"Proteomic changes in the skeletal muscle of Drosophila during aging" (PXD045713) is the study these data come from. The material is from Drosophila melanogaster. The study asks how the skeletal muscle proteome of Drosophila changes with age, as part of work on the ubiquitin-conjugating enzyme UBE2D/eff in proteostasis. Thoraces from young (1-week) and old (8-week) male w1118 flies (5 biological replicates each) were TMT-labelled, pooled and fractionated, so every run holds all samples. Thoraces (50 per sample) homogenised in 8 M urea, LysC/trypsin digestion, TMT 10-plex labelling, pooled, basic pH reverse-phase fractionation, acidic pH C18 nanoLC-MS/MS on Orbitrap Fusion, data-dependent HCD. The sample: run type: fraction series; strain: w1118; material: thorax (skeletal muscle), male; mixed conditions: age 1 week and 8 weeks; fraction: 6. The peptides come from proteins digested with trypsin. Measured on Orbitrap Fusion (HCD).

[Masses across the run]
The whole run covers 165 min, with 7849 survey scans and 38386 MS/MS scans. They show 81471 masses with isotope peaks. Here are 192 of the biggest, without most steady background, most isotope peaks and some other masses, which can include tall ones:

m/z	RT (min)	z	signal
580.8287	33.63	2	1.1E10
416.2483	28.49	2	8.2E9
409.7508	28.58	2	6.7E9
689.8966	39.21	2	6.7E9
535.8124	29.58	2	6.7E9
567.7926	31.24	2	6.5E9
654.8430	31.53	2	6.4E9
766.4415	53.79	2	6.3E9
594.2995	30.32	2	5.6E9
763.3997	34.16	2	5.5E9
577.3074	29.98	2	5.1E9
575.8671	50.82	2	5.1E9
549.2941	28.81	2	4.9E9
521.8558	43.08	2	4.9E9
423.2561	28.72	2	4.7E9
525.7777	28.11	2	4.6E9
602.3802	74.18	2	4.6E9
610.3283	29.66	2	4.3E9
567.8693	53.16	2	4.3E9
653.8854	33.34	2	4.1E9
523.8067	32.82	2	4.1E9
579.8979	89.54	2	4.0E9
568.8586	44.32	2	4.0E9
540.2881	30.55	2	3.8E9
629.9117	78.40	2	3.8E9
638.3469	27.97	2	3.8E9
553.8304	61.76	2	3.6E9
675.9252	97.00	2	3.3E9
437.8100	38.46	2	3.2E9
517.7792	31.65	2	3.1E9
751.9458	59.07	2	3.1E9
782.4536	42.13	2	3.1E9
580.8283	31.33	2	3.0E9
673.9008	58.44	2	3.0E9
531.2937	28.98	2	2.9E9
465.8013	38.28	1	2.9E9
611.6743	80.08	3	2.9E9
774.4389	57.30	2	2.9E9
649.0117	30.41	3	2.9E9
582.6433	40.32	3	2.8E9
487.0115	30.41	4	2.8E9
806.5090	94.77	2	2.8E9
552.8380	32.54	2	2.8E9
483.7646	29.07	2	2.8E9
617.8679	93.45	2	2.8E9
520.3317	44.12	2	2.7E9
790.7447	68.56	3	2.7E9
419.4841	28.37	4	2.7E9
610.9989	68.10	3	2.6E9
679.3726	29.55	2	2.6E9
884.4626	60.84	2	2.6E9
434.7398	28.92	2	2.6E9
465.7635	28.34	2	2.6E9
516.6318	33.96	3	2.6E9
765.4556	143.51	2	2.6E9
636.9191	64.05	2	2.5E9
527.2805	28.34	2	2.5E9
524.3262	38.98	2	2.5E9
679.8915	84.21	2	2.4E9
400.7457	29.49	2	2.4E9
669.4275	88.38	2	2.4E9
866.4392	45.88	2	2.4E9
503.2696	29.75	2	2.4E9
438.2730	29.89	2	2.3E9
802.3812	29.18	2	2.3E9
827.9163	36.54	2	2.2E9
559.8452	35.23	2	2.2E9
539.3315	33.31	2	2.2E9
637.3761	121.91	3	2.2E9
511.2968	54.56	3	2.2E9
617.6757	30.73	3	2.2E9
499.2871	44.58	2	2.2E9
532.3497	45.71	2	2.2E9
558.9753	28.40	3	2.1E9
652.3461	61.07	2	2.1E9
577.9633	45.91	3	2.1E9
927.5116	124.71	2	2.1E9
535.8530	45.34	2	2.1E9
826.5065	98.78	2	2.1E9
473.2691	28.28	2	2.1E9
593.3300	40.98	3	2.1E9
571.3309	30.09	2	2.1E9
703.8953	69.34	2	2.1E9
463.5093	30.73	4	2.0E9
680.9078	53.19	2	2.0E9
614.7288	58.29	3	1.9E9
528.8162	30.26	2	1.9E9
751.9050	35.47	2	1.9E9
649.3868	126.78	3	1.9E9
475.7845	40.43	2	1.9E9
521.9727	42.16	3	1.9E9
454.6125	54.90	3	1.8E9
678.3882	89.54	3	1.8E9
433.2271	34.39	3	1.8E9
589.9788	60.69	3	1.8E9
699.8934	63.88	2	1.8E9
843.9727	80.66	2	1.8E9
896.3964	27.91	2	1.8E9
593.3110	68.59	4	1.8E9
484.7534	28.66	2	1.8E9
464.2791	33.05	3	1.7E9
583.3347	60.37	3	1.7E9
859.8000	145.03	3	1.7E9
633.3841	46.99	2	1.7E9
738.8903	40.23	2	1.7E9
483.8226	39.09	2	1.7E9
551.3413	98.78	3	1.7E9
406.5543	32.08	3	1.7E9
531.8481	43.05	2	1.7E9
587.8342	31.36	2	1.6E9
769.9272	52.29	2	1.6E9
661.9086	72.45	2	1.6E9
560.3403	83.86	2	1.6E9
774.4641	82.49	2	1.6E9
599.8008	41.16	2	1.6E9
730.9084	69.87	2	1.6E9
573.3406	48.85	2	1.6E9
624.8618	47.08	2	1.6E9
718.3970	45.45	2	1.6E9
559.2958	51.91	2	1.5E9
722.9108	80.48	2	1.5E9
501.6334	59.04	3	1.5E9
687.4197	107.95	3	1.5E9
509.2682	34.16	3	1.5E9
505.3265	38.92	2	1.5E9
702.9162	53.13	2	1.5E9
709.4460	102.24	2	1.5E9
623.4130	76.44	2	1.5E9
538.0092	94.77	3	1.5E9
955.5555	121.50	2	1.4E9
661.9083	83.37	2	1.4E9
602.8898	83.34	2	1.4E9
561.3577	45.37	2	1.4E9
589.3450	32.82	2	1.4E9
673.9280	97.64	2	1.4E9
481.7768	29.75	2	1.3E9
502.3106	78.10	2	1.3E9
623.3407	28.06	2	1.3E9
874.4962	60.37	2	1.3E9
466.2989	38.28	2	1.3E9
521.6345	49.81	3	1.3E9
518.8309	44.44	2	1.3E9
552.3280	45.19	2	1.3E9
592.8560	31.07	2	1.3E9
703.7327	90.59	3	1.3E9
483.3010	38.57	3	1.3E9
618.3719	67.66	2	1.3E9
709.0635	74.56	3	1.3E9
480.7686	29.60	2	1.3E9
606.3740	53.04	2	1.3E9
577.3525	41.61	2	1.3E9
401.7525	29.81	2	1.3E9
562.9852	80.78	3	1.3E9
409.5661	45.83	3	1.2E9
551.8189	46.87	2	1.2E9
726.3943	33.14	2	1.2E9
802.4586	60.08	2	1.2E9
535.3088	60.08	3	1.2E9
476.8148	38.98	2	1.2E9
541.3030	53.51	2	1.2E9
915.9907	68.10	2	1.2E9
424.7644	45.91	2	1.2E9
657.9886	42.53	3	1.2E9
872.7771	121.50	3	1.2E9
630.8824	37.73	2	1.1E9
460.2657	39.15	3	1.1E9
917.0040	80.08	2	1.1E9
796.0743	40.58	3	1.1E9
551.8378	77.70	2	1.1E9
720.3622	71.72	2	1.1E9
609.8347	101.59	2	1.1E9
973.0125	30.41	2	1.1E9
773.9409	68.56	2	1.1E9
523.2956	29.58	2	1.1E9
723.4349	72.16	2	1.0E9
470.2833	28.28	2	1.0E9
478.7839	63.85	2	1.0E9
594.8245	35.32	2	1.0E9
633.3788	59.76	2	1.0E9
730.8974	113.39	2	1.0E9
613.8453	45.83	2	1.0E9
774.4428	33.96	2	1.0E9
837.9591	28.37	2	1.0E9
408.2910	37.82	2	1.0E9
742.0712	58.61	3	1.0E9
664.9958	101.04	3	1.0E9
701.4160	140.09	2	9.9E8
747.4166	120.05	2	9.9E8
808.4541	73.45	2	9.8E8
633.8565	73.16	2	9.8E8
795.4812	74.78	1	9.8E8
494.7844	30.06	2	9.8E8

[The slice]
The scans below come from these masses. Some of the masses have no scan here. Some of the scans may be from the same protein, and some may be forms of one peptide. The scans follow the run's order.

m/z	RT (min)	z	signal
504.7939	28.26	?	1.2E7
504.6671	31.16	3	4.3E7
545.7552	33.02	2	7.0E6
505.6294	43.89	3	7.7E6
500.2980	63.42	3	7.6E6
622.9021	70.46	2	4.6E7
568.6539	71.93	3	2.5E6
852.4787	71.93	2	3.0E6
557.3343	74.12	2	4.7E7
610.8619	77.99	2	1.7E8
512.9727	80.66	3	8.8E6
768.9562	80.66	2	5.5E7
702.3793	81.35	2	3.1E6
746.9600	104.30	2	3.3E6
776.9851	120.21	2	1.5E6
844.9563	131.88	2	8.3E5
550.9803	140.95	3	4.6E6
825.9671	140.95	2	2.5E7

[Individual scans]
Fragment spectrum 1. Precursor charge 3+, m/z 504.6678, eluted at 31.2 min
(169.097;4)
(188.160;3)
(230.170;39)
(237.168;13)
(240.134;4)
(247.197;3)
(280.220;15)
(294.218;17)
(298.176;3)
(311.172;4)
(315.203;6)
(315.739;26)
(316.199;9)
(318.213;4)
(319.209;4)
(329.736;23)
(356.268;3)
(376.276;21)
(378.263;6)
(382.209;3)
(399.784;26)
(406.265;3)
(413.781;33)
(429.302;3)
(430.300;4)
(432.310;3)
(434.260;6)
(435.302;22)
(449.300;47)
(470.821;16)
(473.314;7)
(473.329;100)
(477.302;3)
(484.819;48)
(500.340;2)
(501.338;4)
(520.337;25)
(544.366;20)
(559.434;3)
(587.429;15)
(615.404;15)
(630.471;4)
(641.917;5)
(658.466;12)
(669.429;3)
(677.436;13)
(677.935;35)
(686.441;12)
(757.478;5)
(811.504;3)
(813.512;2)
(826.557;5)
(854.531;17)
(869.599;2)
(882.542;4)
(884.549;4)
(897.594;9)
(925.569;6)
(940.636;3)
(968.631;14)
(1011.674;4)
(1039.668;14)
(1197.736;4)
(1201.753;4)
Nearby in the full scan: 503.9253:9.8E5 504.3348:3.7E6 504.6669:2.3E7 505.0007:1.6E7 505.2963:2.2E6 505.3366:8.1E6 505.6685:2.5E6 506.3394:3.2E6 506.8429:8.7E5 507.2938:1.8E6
Annotation:
y1 376.276
y2 473.329
y2++ 237.168
y3 544.366
y4 615.404
y5 686.441
y6 757.478
y7 854.531
y8 925.569
b1 587.429
b1++ 294.218
b2 658.466
b2++ 329.736
b3++ 378.263
b4 826.557
b4++ 413.781
b5 897.594
b5++ 449.300
b6 968.631
b6++ 484.819
b7 1039.668
b7++ 520.337
a1 559.434
a2 630.471
a5 869.599
a6 940.636
a7 1011.674
int(AP) 169.097
int(APA) 240.134
int(APAA) 311.172
int(PAAAA) 382.209
whole tag 230.170
Best match: (+229.16)-K(+229.16)APAAAAPK(+229.16)
Confidence: 99%
From: Large ribosomal subunit protein eL22 (RpL22, P50887)

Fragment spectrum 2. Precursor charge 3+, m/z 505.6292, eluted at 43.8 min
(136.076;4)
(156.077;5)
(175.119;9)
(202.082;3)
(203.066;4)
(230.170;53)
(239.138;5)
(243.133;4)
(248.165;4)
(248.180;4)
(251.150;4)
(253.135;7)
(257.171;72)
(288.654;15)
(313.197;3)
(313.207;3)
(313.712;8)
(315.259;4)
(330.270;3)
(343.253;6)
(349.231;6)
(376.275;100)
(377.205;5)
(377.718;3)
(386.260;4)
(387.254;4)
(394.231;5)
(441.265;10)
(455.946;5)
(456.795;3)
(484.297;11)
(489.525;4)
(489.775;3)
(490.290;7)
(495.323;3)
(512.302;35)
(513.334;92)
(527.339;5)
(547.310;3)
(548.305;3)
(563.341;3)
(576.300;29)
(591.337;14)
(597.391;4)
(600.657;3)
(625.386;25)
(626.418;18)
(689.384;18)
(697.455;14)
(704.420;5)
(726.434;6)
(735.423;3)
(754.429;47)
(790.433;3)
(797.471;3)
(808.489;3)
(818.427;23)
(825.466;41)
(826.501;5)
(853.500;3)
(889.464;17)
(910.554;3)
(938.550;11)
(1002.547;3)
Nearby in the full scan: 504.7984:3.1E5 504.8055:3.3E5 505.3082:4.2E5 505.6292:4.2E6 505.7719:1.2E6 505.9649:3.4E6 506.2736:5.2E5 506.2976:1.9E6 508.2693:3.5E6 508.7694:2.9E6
Annotation:
y1 376.275
y2 513.334
y2++ 257.171
y3 626.418
y3++ 313.712
y4 697.455
y4++ 349.231
y5 826.501
b1 377.205
b3 576.300
b4 689.384
b5 818.427
b6 889.464
b7 1002.547
y2-H2O 495.323
y5-H2O 808.489
b2-CH4SO 441.265
b3-CH4SO 512.302
b4-CH4SO 625.386
b5-CH4SO 754.429
b6-CH4SO 825.466
b7-CH4SO 938.550
a3 548.305
a5 790.433
precursor-CH4SO+++ 484.297
int(LE) 243.133
int(LH) 251.150
whole tag 230.170
Best match: (+229.16)-M(+15.99)QALEALHK(+229.16)
Confidence: 99%
From: Dynactin subunit 2 (DCTN2-p50, Q7K2D2)

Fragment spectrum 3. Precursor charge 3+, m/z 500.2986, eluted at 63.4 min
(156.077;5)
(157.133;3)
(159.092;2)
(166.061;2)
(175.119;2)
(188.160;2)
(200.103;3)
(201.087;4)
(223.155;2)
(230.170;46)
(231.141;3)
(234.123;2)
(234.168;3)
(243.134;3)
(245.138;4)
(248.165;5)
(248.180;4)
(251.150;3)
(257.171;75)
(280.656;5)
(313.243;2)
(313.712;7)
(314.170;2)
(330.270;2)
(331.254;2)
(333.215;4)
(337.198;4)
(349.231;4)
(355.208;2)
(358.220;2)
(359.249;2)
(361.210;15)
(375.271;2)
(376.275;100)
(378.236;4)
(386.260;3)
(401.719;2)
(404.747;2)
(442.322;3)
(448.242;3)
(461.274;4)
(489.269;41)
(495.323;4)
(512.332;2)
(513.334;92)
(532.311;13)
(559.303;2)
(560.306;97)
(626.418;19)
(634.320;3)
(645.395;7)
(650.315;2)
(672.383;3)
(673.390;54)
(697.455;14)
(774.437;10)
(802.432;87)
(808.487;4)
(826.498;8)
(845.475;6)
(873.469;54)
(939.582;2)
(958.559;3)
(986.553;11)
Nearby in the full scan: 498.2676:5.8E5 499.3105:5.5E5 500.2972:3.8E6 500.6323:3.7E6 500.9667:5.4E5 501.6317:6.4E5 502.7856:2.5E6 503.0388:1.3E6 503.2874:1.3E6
Compared with scan 2, the neutral mass is about 15.99 Da lighter. Recurring here: scan 2's y1, y2, y2++, y3, y3++, y4, y4++ and y5. Moved by the same mass: scan 2's b1 to 361.210, b3 to 560.306, b4 to 673.390, b5 to 802.432, b6 to 873.469.
Annotation:
y1 376.275
y2 513.334
y2++ 257.171
y3 626.418
y3++ 313.712
y4 697.455
y4++ 349.231
y5 826.498
y6 939.582
b1 361.210
b2 489.269
b3 560.306
b4 673.390
b5 802.432
b6 873.469
b7 986.553
y1-NH3 359.249
y2-H2O 495.323
y5-H2O 808.487
y5-H2O++ 404.747
a1 333.215
a2 461.274
a3 532.311
a4 645.395
a5 774.437
a6 845.475
a7 958.559
int(QA) 200.103
int(EA) 201.087
int(LH-CO) 223.155
int(LE) 243.134
int(LH) 251.150
int(ALE) 314.170
whole tag 230.170
Best match: (+229.16)-MQALEALHK(+229.16)
Confidence: 99%
From: Dynactin subunit 2 (DCTN2-p50, Q7K2D2)

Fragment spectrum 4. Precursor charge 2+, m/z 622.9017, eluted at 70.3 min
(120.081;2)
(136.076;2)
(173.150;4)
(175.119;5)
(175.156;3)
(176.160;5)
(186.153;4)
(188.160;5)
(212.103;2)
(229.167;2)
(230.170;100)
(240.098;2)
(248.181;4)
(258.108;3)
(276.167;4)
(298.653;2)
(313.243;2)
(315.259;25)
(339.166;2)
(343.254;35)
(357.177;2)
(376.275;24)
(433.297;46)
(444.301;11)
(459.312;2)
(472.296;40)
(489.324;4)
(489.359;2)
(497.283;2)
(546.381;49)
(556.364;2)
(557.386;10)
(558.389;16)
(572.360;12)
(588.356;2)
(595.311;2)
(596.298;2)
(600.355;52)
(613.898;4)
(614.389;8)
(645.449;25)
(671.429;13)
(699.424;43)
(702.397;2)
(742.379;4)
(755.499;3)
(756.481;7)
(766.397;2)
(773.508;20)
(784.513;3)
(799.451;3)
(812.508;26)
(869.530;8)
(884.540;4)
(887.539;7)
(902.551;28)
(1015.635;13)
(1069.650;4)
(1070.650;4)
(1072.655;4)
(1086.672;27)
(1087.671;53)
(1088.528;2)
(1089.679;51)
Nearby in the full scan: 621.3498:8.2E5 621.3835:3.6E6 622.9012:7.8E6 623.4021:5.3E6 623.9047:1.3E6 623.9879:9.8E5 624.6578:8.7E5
Annotation:
y1 376.275
y2 433.297
y3 546.381
y4 645.449
y5 773.508
y6 902.551
b1 343.254
b2 472.296
b3 600.355
b4 699.424
b5 812.508
b6 869.530
y5-NH3 756.481
y6-H2O 884.540
a1 315.259
a2 444.301
a3 572.360
a4 671.429
a5 784.513
precursor-H2O++ 613.898
precursor-NH3++ 614.389
int(EQ-H2O) 240.098
int(EQ) 258.108
int(EQV-H2O) 339.166
int(EQV) 357.177
whole tag 230.170
Best match: (+229.16)-LEQVLGK(+229.16)
Confidence: 99%
From: Dynactin subunit 2 (DCTN2-p50, Q7K2D2)

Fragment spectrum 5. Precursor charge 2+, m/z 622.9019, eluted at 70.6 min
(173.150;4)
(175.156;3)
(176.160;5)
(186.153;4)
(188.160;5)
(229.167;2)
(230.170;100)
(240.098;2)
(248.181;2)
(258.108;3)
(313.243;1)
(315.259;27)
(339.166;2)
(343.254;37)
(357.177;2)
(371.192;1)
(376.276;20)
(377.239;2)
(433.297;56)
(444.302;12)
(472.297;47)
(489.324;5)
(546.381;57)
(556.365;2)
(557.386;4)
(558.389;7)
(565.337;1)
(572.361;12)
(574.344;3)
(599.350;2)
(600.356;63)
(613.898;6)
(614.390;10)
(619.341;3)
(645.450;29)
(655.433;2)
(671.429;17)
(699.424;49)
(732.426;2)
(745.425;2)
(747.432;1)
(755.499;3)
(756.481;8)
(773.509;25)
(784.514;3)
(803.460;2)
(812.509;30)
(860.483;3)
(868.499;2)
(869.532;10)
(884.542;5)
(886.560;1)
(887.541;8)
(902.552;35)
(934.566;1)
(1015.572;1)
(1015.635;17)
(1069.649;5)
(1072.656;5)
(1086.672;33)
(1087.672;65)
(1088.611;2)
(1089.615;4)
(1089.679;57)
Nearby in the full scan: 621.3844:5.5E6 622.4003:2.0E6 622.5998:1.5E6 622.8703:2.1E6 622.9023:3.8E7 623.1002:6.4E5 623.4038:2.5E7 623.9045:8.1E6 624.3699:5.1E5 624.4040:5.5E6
The same precursor as scan 4 and at about the same time. Shared peaks include that scan's b5, b6, y1, y2, y3, y4, y5 and y6.
Annotation:
y1 376.276
y2 433.297
y3 546.381
y4 645.450
y5 773.509
y6 902.552
b1 343.254
b2 472.297
b3 600.356
b4 699.424
b5 812.509
b6 869.532
y5-NH3 756.481
y6-H2O 884.542
a1 315.259
a2 444.302
a3 572.361
a4 671.429
a5 784.514
precursor-H2O++ 613.898
precursor-NH3++ 614.390
int(EQ-H2O) 240.098
int(EQ) 258.108
int(EQV-H2O) 339.166
int(EQV) 357.177
whole tag 230.170
Best match: (+229.16)-LEQVLGK(+229.16)
Confidence: 99%
From: Dynactin subunit 2 (DCTN2-p50, Q7K2D2)

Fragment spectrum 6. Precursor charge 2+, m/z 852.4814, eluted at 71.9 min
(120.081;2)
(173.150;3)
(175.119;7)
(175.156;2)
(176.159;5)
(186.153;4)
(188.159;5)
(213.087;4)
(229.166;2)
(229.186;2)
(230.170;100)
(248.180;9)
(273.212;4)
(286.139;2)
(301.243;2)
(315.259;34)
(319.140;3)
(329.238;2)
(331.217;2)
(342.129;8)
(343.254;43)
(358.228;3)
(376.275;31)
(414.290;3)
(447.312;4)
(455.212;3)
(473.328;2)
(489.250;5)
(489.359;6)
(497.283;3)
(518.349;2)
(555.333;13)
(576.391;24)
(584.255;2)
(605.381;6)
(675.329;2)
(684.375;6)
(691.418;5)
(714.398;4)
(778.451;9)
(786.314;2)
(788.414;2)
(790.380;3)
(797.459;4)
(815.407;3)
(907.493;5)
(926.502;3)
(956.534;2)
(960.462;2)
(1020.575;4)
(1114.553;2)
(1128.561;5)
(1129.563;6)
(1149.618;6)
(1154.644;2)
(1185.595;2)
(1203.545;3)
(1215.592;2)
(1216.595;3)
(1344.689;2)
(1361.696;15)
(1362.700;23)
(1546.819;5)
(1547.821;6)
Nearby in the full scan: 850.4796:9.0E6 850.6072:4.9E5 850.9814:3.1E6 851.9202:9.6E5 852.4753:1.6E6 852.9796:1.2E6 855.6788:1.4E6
Annotation:
y1 376.275
y2 489.359
y3 576.391
y4 691.418
y5 778.451
y6 907.493
y7 1020.575
y8 1149.618
y10 1361.696
b1 343.254
b3 555.333
b4 684.375
b5 797.459
b6 926.502
b8 1128.561
b9 1215.592
a1 315.259
int(PD) 213.087
int(PDE) 342.129
int(PDEL) 455.212
int(PDELE) 584.255
whole tag 230.170
b8 isotope 1129.563
y10 isotope 1362.700
Best match: (+229.16)-LPDELESDSIK(+229.16)
Confidence: 90%
From: Nucleoporin Nup188 (Nup188, A0A0B4K859)

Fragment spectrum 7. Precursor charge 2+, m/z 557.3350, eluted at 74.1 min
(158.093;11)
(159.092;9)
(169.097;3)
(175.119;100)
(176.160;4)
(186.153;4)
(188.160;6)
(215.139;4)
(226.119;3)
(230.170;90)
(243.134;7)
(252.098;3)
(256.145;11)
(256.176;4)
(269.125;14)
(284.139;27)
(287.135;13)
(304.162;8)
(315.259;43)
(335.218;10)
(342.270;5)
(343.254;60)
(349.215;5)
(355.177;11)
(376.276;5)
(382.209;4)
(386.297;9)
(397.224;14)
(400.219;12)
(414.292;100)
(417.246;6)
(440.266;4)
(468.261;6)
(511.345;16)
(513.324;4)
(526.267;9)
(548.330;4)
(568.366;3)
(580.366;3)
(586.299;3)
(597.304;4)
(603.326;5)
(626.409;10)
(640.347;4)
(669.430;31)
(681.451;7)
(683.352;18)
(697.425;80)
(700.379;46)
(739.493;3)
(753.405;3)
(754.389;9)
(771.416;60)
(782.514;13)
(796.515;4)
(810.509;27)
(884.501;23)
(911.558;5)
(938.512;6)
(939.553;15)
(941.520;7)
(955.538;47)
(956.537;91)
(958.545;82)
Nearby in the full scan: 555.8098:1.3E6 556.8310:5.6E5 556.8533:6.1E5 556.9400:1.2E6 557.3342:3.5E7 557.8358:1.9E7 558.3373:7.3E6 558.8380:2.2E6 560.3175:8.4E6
Annotation:
y1 175.119
y2 304.162
y3 417.246
y4 603.326
y5 700.379
y6 771.416
b1 343.254
b2 414.292
b3 511.345
b4 697.425
b5 810.509
b6 939.553
y1-NH3 158.093
y2-NH3 287.135
y3-NH3 400.219
y4-NH3 586.299
y5-NH3 683.352
y6-H2O 753.405
y6-NH3 754.389
a1 315.259
a2 386.297
a4 669.430
a5 782.514
a6 911.558
precursor-H2O++ 548.330
int(AP) 169.097
int(LE-CO) 215.139
int(LE) 243.134
int(PW-CO) 256.145
int(PW) 284.139
int(APW) 355.177
int(PWL) 397.224
int(APWL) 468.261
int(PWLE) 526.267
W immonium 159.092
whole tag 230.170
Best match: (+229.16)-IAPWLER
Confidence: 99%
From: ATP-dependent (S)-NAD(P)H-hydrate dehydratase (Naxd, Q9VVW8)

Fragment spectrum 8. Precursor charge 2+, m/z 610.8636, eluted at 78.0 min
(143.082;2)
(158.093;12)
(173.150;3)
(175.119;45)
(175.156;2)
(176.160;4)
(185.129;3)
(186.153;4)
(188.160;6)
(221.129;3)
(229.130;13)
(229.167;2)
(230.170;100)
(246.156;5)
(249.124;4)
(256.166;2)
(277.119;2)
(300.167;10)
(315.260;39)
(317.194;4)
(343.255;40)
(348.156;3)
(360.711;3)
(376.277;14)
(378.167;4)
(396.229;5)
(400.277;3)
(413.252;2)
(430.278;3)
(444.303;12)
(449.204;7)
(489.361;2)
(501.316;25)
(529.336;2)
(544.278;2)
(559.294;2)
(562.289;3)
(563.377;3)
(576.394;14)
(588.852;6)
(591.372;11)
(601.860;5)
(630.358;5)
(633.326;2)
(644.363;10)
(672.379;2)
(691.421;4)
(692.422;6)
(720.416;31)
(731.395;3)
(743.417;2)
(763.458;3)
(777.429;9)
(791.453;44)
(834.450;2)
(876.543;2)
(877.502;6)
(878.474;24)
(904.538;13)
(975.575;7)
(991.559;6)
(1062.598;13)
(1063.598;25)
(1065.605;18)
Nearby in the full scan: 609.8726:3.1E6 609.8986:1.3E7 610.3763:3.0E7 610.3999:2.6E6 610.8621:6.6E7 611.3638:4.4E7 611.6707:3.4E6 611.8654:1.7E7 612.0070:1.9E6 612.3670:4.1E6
Annotation:
y1 175.119
y2 246.156
y3 317.194
y4 430.278
y5 501.316
y6 630.358
y7 777.429
y8 878.474
b1 343.255
b2 444.303
b3 591.372
b4 720.416
b5 791.453
b6 904.538
b7 975.575
y1-NH3 158.093
y2-NH3 229.130
y3-NH3 300.167
y4-NH3 413.252
a1 315.260
a3 563.377
a4 692.422
a5 763.458
a6 876.543
precursor-H2O++ 601.860
int(AA) 143.082
int(AL) 185.129
int(TF-CO) 221.129
int(TF) 249.124
int(ALA) 256.166
int(FE) 277.119
int(FEA) 348.156
int(TFE) 378.167
int(TFEA) 449.204
whole tag 230.170
Best match: (+229.16)-ITFEALAAR
Confidence: 99%
From: Krueppel homolog 2 (Kr-h2, Q9V447)

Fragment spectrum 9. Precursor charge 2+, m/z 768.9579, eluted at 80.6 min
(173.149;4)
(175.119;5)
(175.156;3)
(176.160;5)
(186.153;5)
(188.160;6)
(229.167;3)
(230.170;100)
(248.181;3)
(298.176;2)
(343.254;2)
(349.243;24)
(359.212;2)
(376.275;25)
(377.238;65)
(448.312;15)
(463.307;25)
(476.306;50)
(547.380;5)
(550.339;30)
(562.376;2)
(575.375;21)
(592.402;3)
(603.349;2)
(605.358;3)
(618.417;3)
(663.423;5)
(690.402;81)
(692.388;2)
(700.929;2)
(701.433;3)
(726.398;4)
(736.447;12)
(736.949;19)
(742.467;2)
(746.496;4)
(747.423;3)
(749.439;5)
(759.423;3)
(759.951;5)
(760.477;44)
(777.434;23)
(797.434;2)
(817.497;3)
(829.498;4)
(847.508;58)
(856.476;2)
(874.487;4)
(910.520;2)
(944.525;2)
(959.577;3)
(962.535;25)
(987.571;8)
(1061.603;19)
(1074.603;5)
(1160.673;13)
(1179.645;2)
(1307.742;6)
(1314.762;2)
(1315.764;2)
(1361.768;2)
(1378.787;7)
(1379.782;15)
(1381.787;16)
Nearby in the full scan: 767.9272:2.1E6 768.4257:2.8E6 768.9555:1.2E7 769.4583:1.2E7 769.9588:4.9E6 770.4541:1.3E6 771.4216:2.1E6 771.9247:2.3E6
Annotation:
y1 376.275
y2 463.307
y3 550.339
y4 663.423
y5 760.477
y6 847.508
y7 962.535
y8 1061.603
y9 1160.673
b1 377.238
b2 476.306
b3 575.375
b4 690.402
b5 777.434
b6 874.487
b7 987.571
b8 1074.603
y5-H2O 742.467
y6-H2O 829.498
y7-H2O 944.525
b5-H2O 759.423
b6-H2O 856.476
a1 349.243
a2 448.312
a3 547.380
a5 749.439
a7 959.577
precursor-H2O++ 759.951
int(SPL) 298.176
whole tag 230.170
Best match: (+229.16)-FVVDSPLSSK(+229.16)
Confidence: 99%
From: EG:152A3.3 protein (EG:152A3.3, O46052)

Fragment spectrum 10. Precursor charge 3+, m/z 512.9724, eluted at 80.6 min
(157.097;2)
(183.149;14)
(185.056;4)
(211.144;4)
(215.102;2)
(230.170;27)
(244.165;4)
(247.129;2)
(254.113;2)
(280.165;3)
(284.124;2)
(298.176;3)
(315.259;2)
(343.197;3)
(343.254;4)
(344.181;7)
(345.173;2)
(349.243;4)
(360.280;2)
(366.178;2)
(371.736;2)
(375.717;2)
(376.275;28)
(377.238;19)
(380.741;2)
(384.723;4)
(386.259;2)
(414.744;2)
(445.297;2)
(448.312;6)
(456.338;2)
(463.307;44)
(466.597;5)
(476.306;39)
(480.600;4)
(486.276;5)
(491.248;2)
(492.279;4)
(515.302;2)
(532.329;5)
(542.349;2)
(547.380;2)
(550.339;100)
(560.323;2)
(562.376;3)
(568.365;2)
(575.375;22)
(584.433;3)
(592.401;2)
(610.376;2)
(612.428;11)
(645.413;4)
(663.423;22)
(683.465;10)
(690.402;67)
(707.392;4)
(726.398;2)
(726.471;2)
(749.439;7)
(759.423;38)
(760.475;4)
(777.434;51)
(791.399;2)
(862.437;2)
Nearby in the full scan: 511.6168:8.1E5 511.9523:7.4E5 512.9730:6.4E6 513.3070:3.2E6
Same neutral mass as scan 9, in a different charge state and at about the same time. Shared peaks include scan 9's b3, b4, b5, y1, y2, y3, y4 and y5.
Annotation:
y1 376.275
y2 463.307
y3 550.339
y4 663.423
y5 760.475
y5++ 380.741
b1 377.238
b2 476.306
b3 575.375
b4 690.402
b5 777.434
y2-H2O 445.297
y3-H2O 532.329
y4-H2O 645.413
y5-H2O++ 371.736
b5-H2O 759.423
a1 349.243
a2 448.312
a3 547.380
a5 749.439
int(PL-CO) 183.149
int(PL) 211.144
int(VD) 215.102
int(SPL-H2O) 280.165
int(SPL) 298.176
whole tag 230.170
Best match: (+229.16)-FVVDSPLSSK(+229.16)
Confidence: 99%
From: EG:152A3.3 protein (EG:152A3.3, O46052)

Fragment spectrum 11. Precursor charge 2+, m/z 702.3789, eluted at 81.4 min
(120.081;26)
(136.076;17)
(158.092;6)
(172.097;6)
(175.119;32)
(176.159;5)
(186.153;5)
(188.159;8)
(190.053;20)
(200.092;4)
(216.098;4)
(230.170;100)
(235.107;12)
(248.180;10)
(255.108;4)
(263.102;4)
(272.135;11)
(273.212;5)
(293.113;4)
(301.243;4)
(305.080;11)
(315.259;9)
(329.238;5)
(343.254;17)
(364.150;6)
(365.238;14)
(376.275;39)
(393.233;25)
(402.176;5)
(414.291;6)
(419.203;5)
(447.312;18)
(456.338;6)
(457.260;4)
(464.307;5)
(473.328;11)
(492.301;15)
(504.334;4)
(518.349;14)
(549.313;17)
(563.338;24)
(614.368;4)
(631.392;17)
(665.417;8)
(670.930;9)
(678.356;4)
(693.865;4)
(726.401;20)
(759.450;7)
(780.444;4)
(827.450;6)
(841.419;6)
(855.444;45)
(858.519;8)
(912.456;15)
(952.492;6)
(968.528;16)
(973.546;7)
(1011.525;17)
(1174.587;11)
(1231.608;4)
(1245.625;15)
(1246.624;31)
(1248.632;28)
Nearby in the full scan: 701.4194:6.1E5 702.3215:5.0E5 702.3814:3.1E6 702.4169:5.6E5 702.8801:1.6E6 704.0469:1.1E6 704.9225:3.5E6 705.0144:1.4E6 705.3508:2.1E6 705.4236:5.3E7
Annotation:
y1 175.119
y4 549.313
y5 678.356
y6 841.419
y7 912.456
y8 1011.525
b1 393.233
b2 492.301
b3 563.338
b4 726.401
b5 855.444
b6 968.528
y1-NH3 158.092
y2-NH3 272.135
y3-NH3 419.203
a1 365.238
a2 464.307
a5 827.450
precursor-NH3++ 693.865
int(AYE) 364.150
F immonium 120.081
Y immonium 136.076
whole tag 230.170
Best match: (+229.16)-YVAYELFNR
Confidence: 99%
From: Dual specificity calcium/calmodulin-dependent 3',5'-cyclic nucleotide phosphodiesterase 1 (Pde1c, B7YZV4)

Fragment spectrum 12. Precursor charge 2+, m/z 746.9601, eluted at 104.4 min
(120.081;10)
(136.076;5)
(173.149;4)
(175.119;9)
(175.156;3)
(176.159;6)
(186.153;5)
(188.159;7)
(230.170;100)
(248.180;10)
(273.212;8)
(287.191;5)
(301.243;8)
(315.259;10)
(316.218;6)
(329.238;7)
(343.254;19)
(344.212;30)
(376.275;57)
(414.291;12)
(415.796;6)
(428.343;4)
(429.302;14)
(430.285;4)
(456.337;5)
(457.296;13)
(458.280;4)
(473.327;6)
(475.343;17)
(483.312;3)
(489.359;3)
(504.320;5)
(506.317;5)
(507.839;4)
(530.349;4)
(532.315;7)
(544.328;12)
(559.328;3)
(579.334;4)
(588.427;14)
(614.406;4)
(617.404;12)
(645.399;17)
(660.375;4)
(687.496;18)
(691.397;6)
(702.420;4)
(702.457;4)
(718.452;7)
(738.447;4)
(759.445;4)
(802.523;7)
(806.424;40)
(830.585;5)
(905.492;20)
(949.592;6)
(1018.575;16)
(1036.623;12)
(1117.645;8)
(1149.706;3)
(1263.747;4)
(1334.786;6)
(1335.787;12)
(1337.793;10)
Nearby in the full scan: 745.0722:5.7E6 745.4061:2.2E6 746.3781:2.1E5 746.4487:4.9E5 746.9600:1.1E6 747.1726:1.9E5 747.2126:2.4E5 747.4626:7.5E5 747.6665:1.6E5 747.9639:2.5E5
Annotation:
y1 376.275
y2 475.343
y3 588.427
y4 687.496
y5 802.523
y6 949.592
y7 1036.623
y8 1149.706
b1 344.212
b2 457.296
b3 544.328
b4 691.397
b5 806.424
b6 905.492
b7 1018.575
b8 1117.645
a1 316.218
a2 429.302
precursor-NH3++ 738.447
F immonium 120.081
whole tag 230.170
Best match: (+229.16)-NISFDVLVK(+229.16)
Confidence: 99%
From: RE60063p (Dmel\CG17883, Q9W5H8)

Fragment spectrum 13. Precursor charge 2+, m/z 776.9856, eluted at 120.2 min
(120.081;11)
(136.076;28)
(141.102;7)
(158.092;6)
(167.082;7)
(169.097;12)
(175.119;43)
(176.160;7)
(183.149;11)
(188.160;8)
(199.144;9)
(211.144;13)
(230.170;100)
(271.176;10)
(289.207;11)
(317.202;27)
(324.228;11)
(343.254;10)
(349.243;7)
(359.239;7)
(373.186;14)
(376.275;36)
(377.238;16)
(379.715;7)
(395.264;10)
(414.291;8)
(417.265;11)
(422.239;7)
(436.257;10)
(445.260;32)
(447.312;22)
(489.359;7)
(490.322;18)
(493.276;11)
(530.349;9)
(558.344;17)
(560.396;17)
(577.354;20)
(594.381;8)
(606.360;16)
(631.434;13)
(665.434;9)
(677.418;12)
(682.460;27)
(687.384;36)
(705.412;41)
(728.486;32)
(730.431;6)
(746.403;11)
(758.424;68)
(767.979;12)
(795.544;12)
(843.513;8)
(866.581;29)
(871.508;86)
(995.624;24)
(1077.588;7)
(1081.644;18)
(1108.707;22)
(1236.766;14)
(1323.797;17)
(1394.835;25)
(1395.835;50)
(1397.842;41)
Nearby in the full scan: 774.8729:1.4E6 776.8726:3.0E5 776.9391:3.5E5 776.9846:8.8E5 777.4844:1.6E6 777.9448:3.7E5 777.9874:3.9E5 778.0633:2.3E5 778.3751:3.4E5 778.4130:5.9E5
Annotation:
y1 175.119
y3 359.239
y6 682.460
y7 795.544
y8 866.581
y9 995.624
y10 1108.707
y11 1236.766
b1 317.202
b2 445.260
b3 558.344
b4 687.384
b5 758.424
b6 871.508
b8 1081.644
y1-NH3 158.092
y2-NH3 271.176
y6-NH3 665.434
a1 289.207
a2 417.265
a3 530.349
a5 730.431
a6 843.513
precursor-H2O++ 767.979
int(LP-CO) 183.149
int(LP) 211.144
int(LPI) 324.228
int(ALPI) 395.264
whole tag 230.170
Best match: (+229.16)-SQLEALPILALR
Confidence: 99%
From: Nucleoporin Nup188 (Nup188, A0A0B4K859)

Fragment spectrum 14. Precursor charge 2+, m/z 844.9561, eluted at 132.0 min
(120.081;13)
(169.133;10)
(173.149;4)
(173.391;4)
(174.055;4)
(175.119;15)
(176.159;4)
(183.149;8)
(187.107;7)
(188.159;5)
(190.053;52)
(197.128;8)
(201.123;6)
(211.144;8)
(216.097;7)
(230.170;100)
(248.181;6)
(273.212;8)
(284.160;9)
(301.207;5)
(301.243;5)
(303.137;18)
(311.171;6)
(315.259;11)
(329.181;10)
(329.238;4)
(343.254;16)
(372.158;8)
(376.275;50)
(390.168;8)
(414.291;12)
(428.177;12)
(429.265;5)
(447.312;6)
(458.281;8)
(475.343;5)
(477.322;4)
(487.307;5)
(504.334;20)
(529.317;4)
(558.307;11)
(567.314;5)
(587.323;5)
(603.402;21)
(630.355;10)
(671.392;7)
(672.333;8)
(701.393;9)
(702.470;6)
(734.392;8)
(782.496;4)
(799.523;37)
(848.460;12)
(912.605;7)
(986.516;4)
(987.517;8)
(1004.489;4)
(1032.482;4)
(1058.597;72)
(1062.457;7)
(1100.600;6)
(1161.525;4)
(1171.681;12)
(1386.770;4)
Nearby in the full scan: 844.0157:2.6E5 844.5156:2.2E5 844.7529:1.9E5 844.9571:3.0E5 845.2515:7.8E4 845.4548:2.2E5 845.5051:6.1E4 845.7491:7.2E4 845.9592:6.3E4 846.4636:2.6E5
Annotation:
y1 175.119
y6 630.355
y7 701.393
y8 848.460
y10 1058.597
y11 1171.681
y13 1386.770
b1 190.053
b2 303.137
b3 390.168
b3-H2O 372.158
b5-CH4SO 567.314
int(LSQ-H2O) 311.171
int(LSQ) 329.181
F immonium 120.081
Best match: (+42.01)-M(+15.99)LSQLPLFAGGEIVR
Confidence: 99%
From: Putative riboflavin kinase (Rfk, O76206)

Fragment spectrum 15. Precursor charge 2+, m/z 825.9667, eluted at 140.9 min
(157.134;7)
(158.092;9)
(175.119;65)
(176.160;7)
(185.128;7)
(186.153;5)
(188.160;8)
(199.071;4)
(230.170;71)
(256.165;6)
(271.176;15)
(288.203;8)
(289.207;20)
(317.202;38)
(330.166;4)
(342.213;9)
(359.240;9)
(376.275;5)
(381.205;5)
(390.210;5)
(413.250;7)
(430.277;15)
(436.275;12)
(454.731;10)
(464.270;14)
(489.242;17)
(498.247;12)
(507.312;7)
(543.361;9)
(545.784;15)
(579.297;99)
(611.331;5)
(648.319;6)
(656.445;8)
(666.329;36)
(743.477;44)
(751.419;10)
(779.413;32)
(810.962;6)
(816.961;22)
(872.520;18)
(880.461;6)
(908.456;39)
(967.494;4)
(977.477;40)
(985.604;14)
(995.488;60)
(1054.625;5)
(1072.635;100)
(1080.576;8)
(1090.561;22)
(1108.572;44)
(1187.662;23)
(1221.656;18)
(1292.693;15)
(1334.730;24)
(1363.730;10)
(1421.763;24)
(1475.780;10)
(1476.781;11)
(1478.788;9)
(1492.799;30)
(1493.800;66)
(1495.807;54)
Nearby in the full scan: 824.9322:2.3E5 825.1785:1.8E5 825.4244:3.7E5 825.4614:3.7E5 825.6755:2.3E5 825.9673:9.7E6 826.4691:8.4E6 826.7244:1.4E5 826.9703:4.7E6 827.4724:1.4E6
Annotation:
y1 175.119
y2 288.203
y3 359.240
y4 430.277
y5 543.361
y6 656.445
y7 743.477
y8 872.520
y9 985.604
y10 1072.635
y11 1187.662
y12 1334.730
b1 317.202
b2 464.270
b3 579.297
b4 666.329
b5 779.413
b6 908.456
b7 995.488
b8 1108.572
b9 1221.656
b10 1292.693
b11 1363.730
y1-NH3 158.092
y2-NH3 271.176
y3-NH3 342.213
y4-NH3 413.250
y10-H2O 1054.625
b4-H2O 648.319
b7-H2O 977.477
b8-H2O 1090.561
a1 289.207
a2 436.275
a5 751.419
a6 880.461
a7 967.494
a8 1080.576
precursor-H2O++ 816.961
int(IA-CO) 157.134
int(IA) 185.128
int(IAA) 256.165
int(SLE) 330.166
whole tag 230.170
Best match: (+229.16)-SFDSLESLIAAIR
Confidence: 99%
From: Putative riboflavin kinase (Rfk, O76206)

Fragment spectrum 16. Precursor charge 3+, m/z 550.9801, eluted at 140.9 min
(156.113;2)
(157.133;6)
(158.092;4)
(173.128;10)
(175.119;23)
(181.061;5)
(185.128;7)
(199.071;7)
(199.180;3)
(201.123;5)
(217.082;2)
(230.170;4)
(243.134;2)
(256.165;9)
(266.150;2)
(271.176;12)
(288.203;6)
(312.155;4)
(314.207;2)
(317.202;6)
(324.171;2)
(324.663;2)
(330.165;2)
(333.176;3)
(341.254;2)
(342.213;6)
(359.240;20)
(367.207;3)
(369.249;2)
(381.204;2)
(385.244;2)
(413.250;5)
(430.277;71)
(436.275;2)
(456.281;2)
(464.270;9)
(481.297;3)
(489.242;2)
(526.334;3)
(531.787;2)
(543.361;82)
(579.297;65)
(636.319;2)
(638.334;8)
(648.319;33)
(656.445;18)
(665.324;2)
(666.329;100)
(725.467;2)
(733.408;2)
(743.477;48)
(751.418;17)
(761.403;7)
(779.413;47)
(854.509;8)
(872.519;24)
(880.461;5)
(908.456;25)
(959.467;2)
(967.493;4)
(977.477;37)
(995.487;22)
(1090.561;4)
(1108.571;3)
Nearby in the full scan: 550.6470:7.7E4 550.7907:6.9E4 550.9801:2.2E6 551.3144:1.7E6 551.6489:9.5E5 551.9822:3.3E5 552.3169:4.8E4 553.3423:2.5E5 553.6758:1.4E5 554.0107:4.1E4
Same neutral mass as scan 15, at another charge and at about the same time. The peaks in common include scan 15's y1, y2, y3, y4, y5, y6, y7 and y8.
Annotation:
y1 175.119
y2 288.203
y3 359.240
y4 430.277
y5 543.361
y6 656.445
y7 743.477
y8 872.519
b1 317.202
b2 464.270
b3 579.297
b4 666.329
b5 779.413
b6 908.456
b7 995.487
b8 1108.571
y1-NH3 158.092
y2-NH3 271.176
y3-NH3 342.213
y4-NH3 413.250
y5-NH3 526.334
y7-H2O 725.467
y8-H2O 854.509
b4-H2O 648.319
b5-H2O 761.403
b7-H2O 977.477
b8-H2O 1090.561
a2 436.275
a4 638.334
a5 751.418
a6 880.461
a7 967.493
int(IA-CO) 157.133
int(SL-CO) 173.128
int(IA) 185.128
int(ES-H2O) 199.071
int(SL) 201.123
int(ES) 217.082
int(LE) 243.134
int(IAA) 256.165
int(SLE-H2O) 312.155
int(SLI) 314.207
int(SLE) 330.165
int(LIAA) 369.249
int(SLIA) 385.244
whole tag 230.170
Best match: (+229.16)-SFDSLESLIAAIR
Confidence: 99%
From: Putative riboflavin kinase (Rfk, O76206)

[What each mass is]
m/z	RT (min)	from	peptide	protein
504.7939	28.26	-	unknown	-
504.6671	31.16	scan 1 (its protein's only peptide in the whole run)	(+229.16)-K(+229.16)APAAAAPK(+229.16)	RpL22 (rests on one peptide)
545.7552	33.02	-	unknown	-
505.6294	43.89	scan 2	(+229.16)-M(+15.99)QALEALHK(+229.16)	DCTN2-p50
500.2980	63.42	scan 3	(+229.16)-MQALEALHK(+229.16)	DCTN2-p50
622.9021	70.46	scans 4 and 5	(+229.16)-LEQVLGK(+229.16)	DCTN2-p50
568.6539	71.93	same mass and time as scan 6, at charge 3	(+229.16)-LPDELESDSIK(+229.16)	Nup188
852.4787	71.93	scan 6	(+229.16)-LPDELESDSIK(+229.16)	Nup188
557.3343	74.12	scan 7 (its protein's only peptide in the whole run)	(+229.16)-IAPWLER	Naxd (rests on one peptide)
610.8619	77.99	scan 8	(+229.16)-ITFEALAAR	Kr-h2
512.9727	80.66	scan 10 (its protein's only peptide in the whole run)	(+229.16)-FVVDSPLSSK(+229.16)	EG:152A3.3 (rests on one peptide)
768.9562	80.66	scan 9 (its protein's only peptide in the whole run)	(+229.16)-FVVDSPLSSK(+229.16)	EG:152A3.3 (rests on one peptide)
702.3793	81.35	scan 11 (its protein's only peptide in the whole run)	(+229.16)-YVAYELFNR	Pde1c (rests on one peptide)
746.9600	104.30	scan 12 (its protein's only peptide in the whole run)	(+229.16)-NISFDVLVK(+229.16)	RE60063p (Q9W5H8) (rests on one peptide)
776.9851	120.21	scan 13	(+229.16)-SQLEALPILALR	Nup188
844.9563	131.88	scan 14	(+42.01)-M(+15.99)LSQLPLFAGGEIVR	Rfk
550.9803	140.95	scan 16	(+229.16)-SFDSLESLIAAIR	Rfk
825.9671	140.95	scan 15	(+229.16)-SFDSLESLIAAIR	Rfk

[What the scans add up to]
- Scans 2, 3, 4 and 5: 2 peptides of Dynactin subunit 2 (DCTN2-p50, Q7K2D2). These scans cover residues 153-159 and 310-318 of its 380 residues.
- Scans 6 and 13: 2 peptides of Nucleoporin Nup188 (Nup188, A0A0B4K859). These scans cover residues 461-472 and 908-918 of its 1866 residues.
- Scans 14, 15 and 16: 2 peptides of Putative riboflavin kinase (Rfk, O76206). These scans cover residues 1-15 and 109-121 of its 153 residues.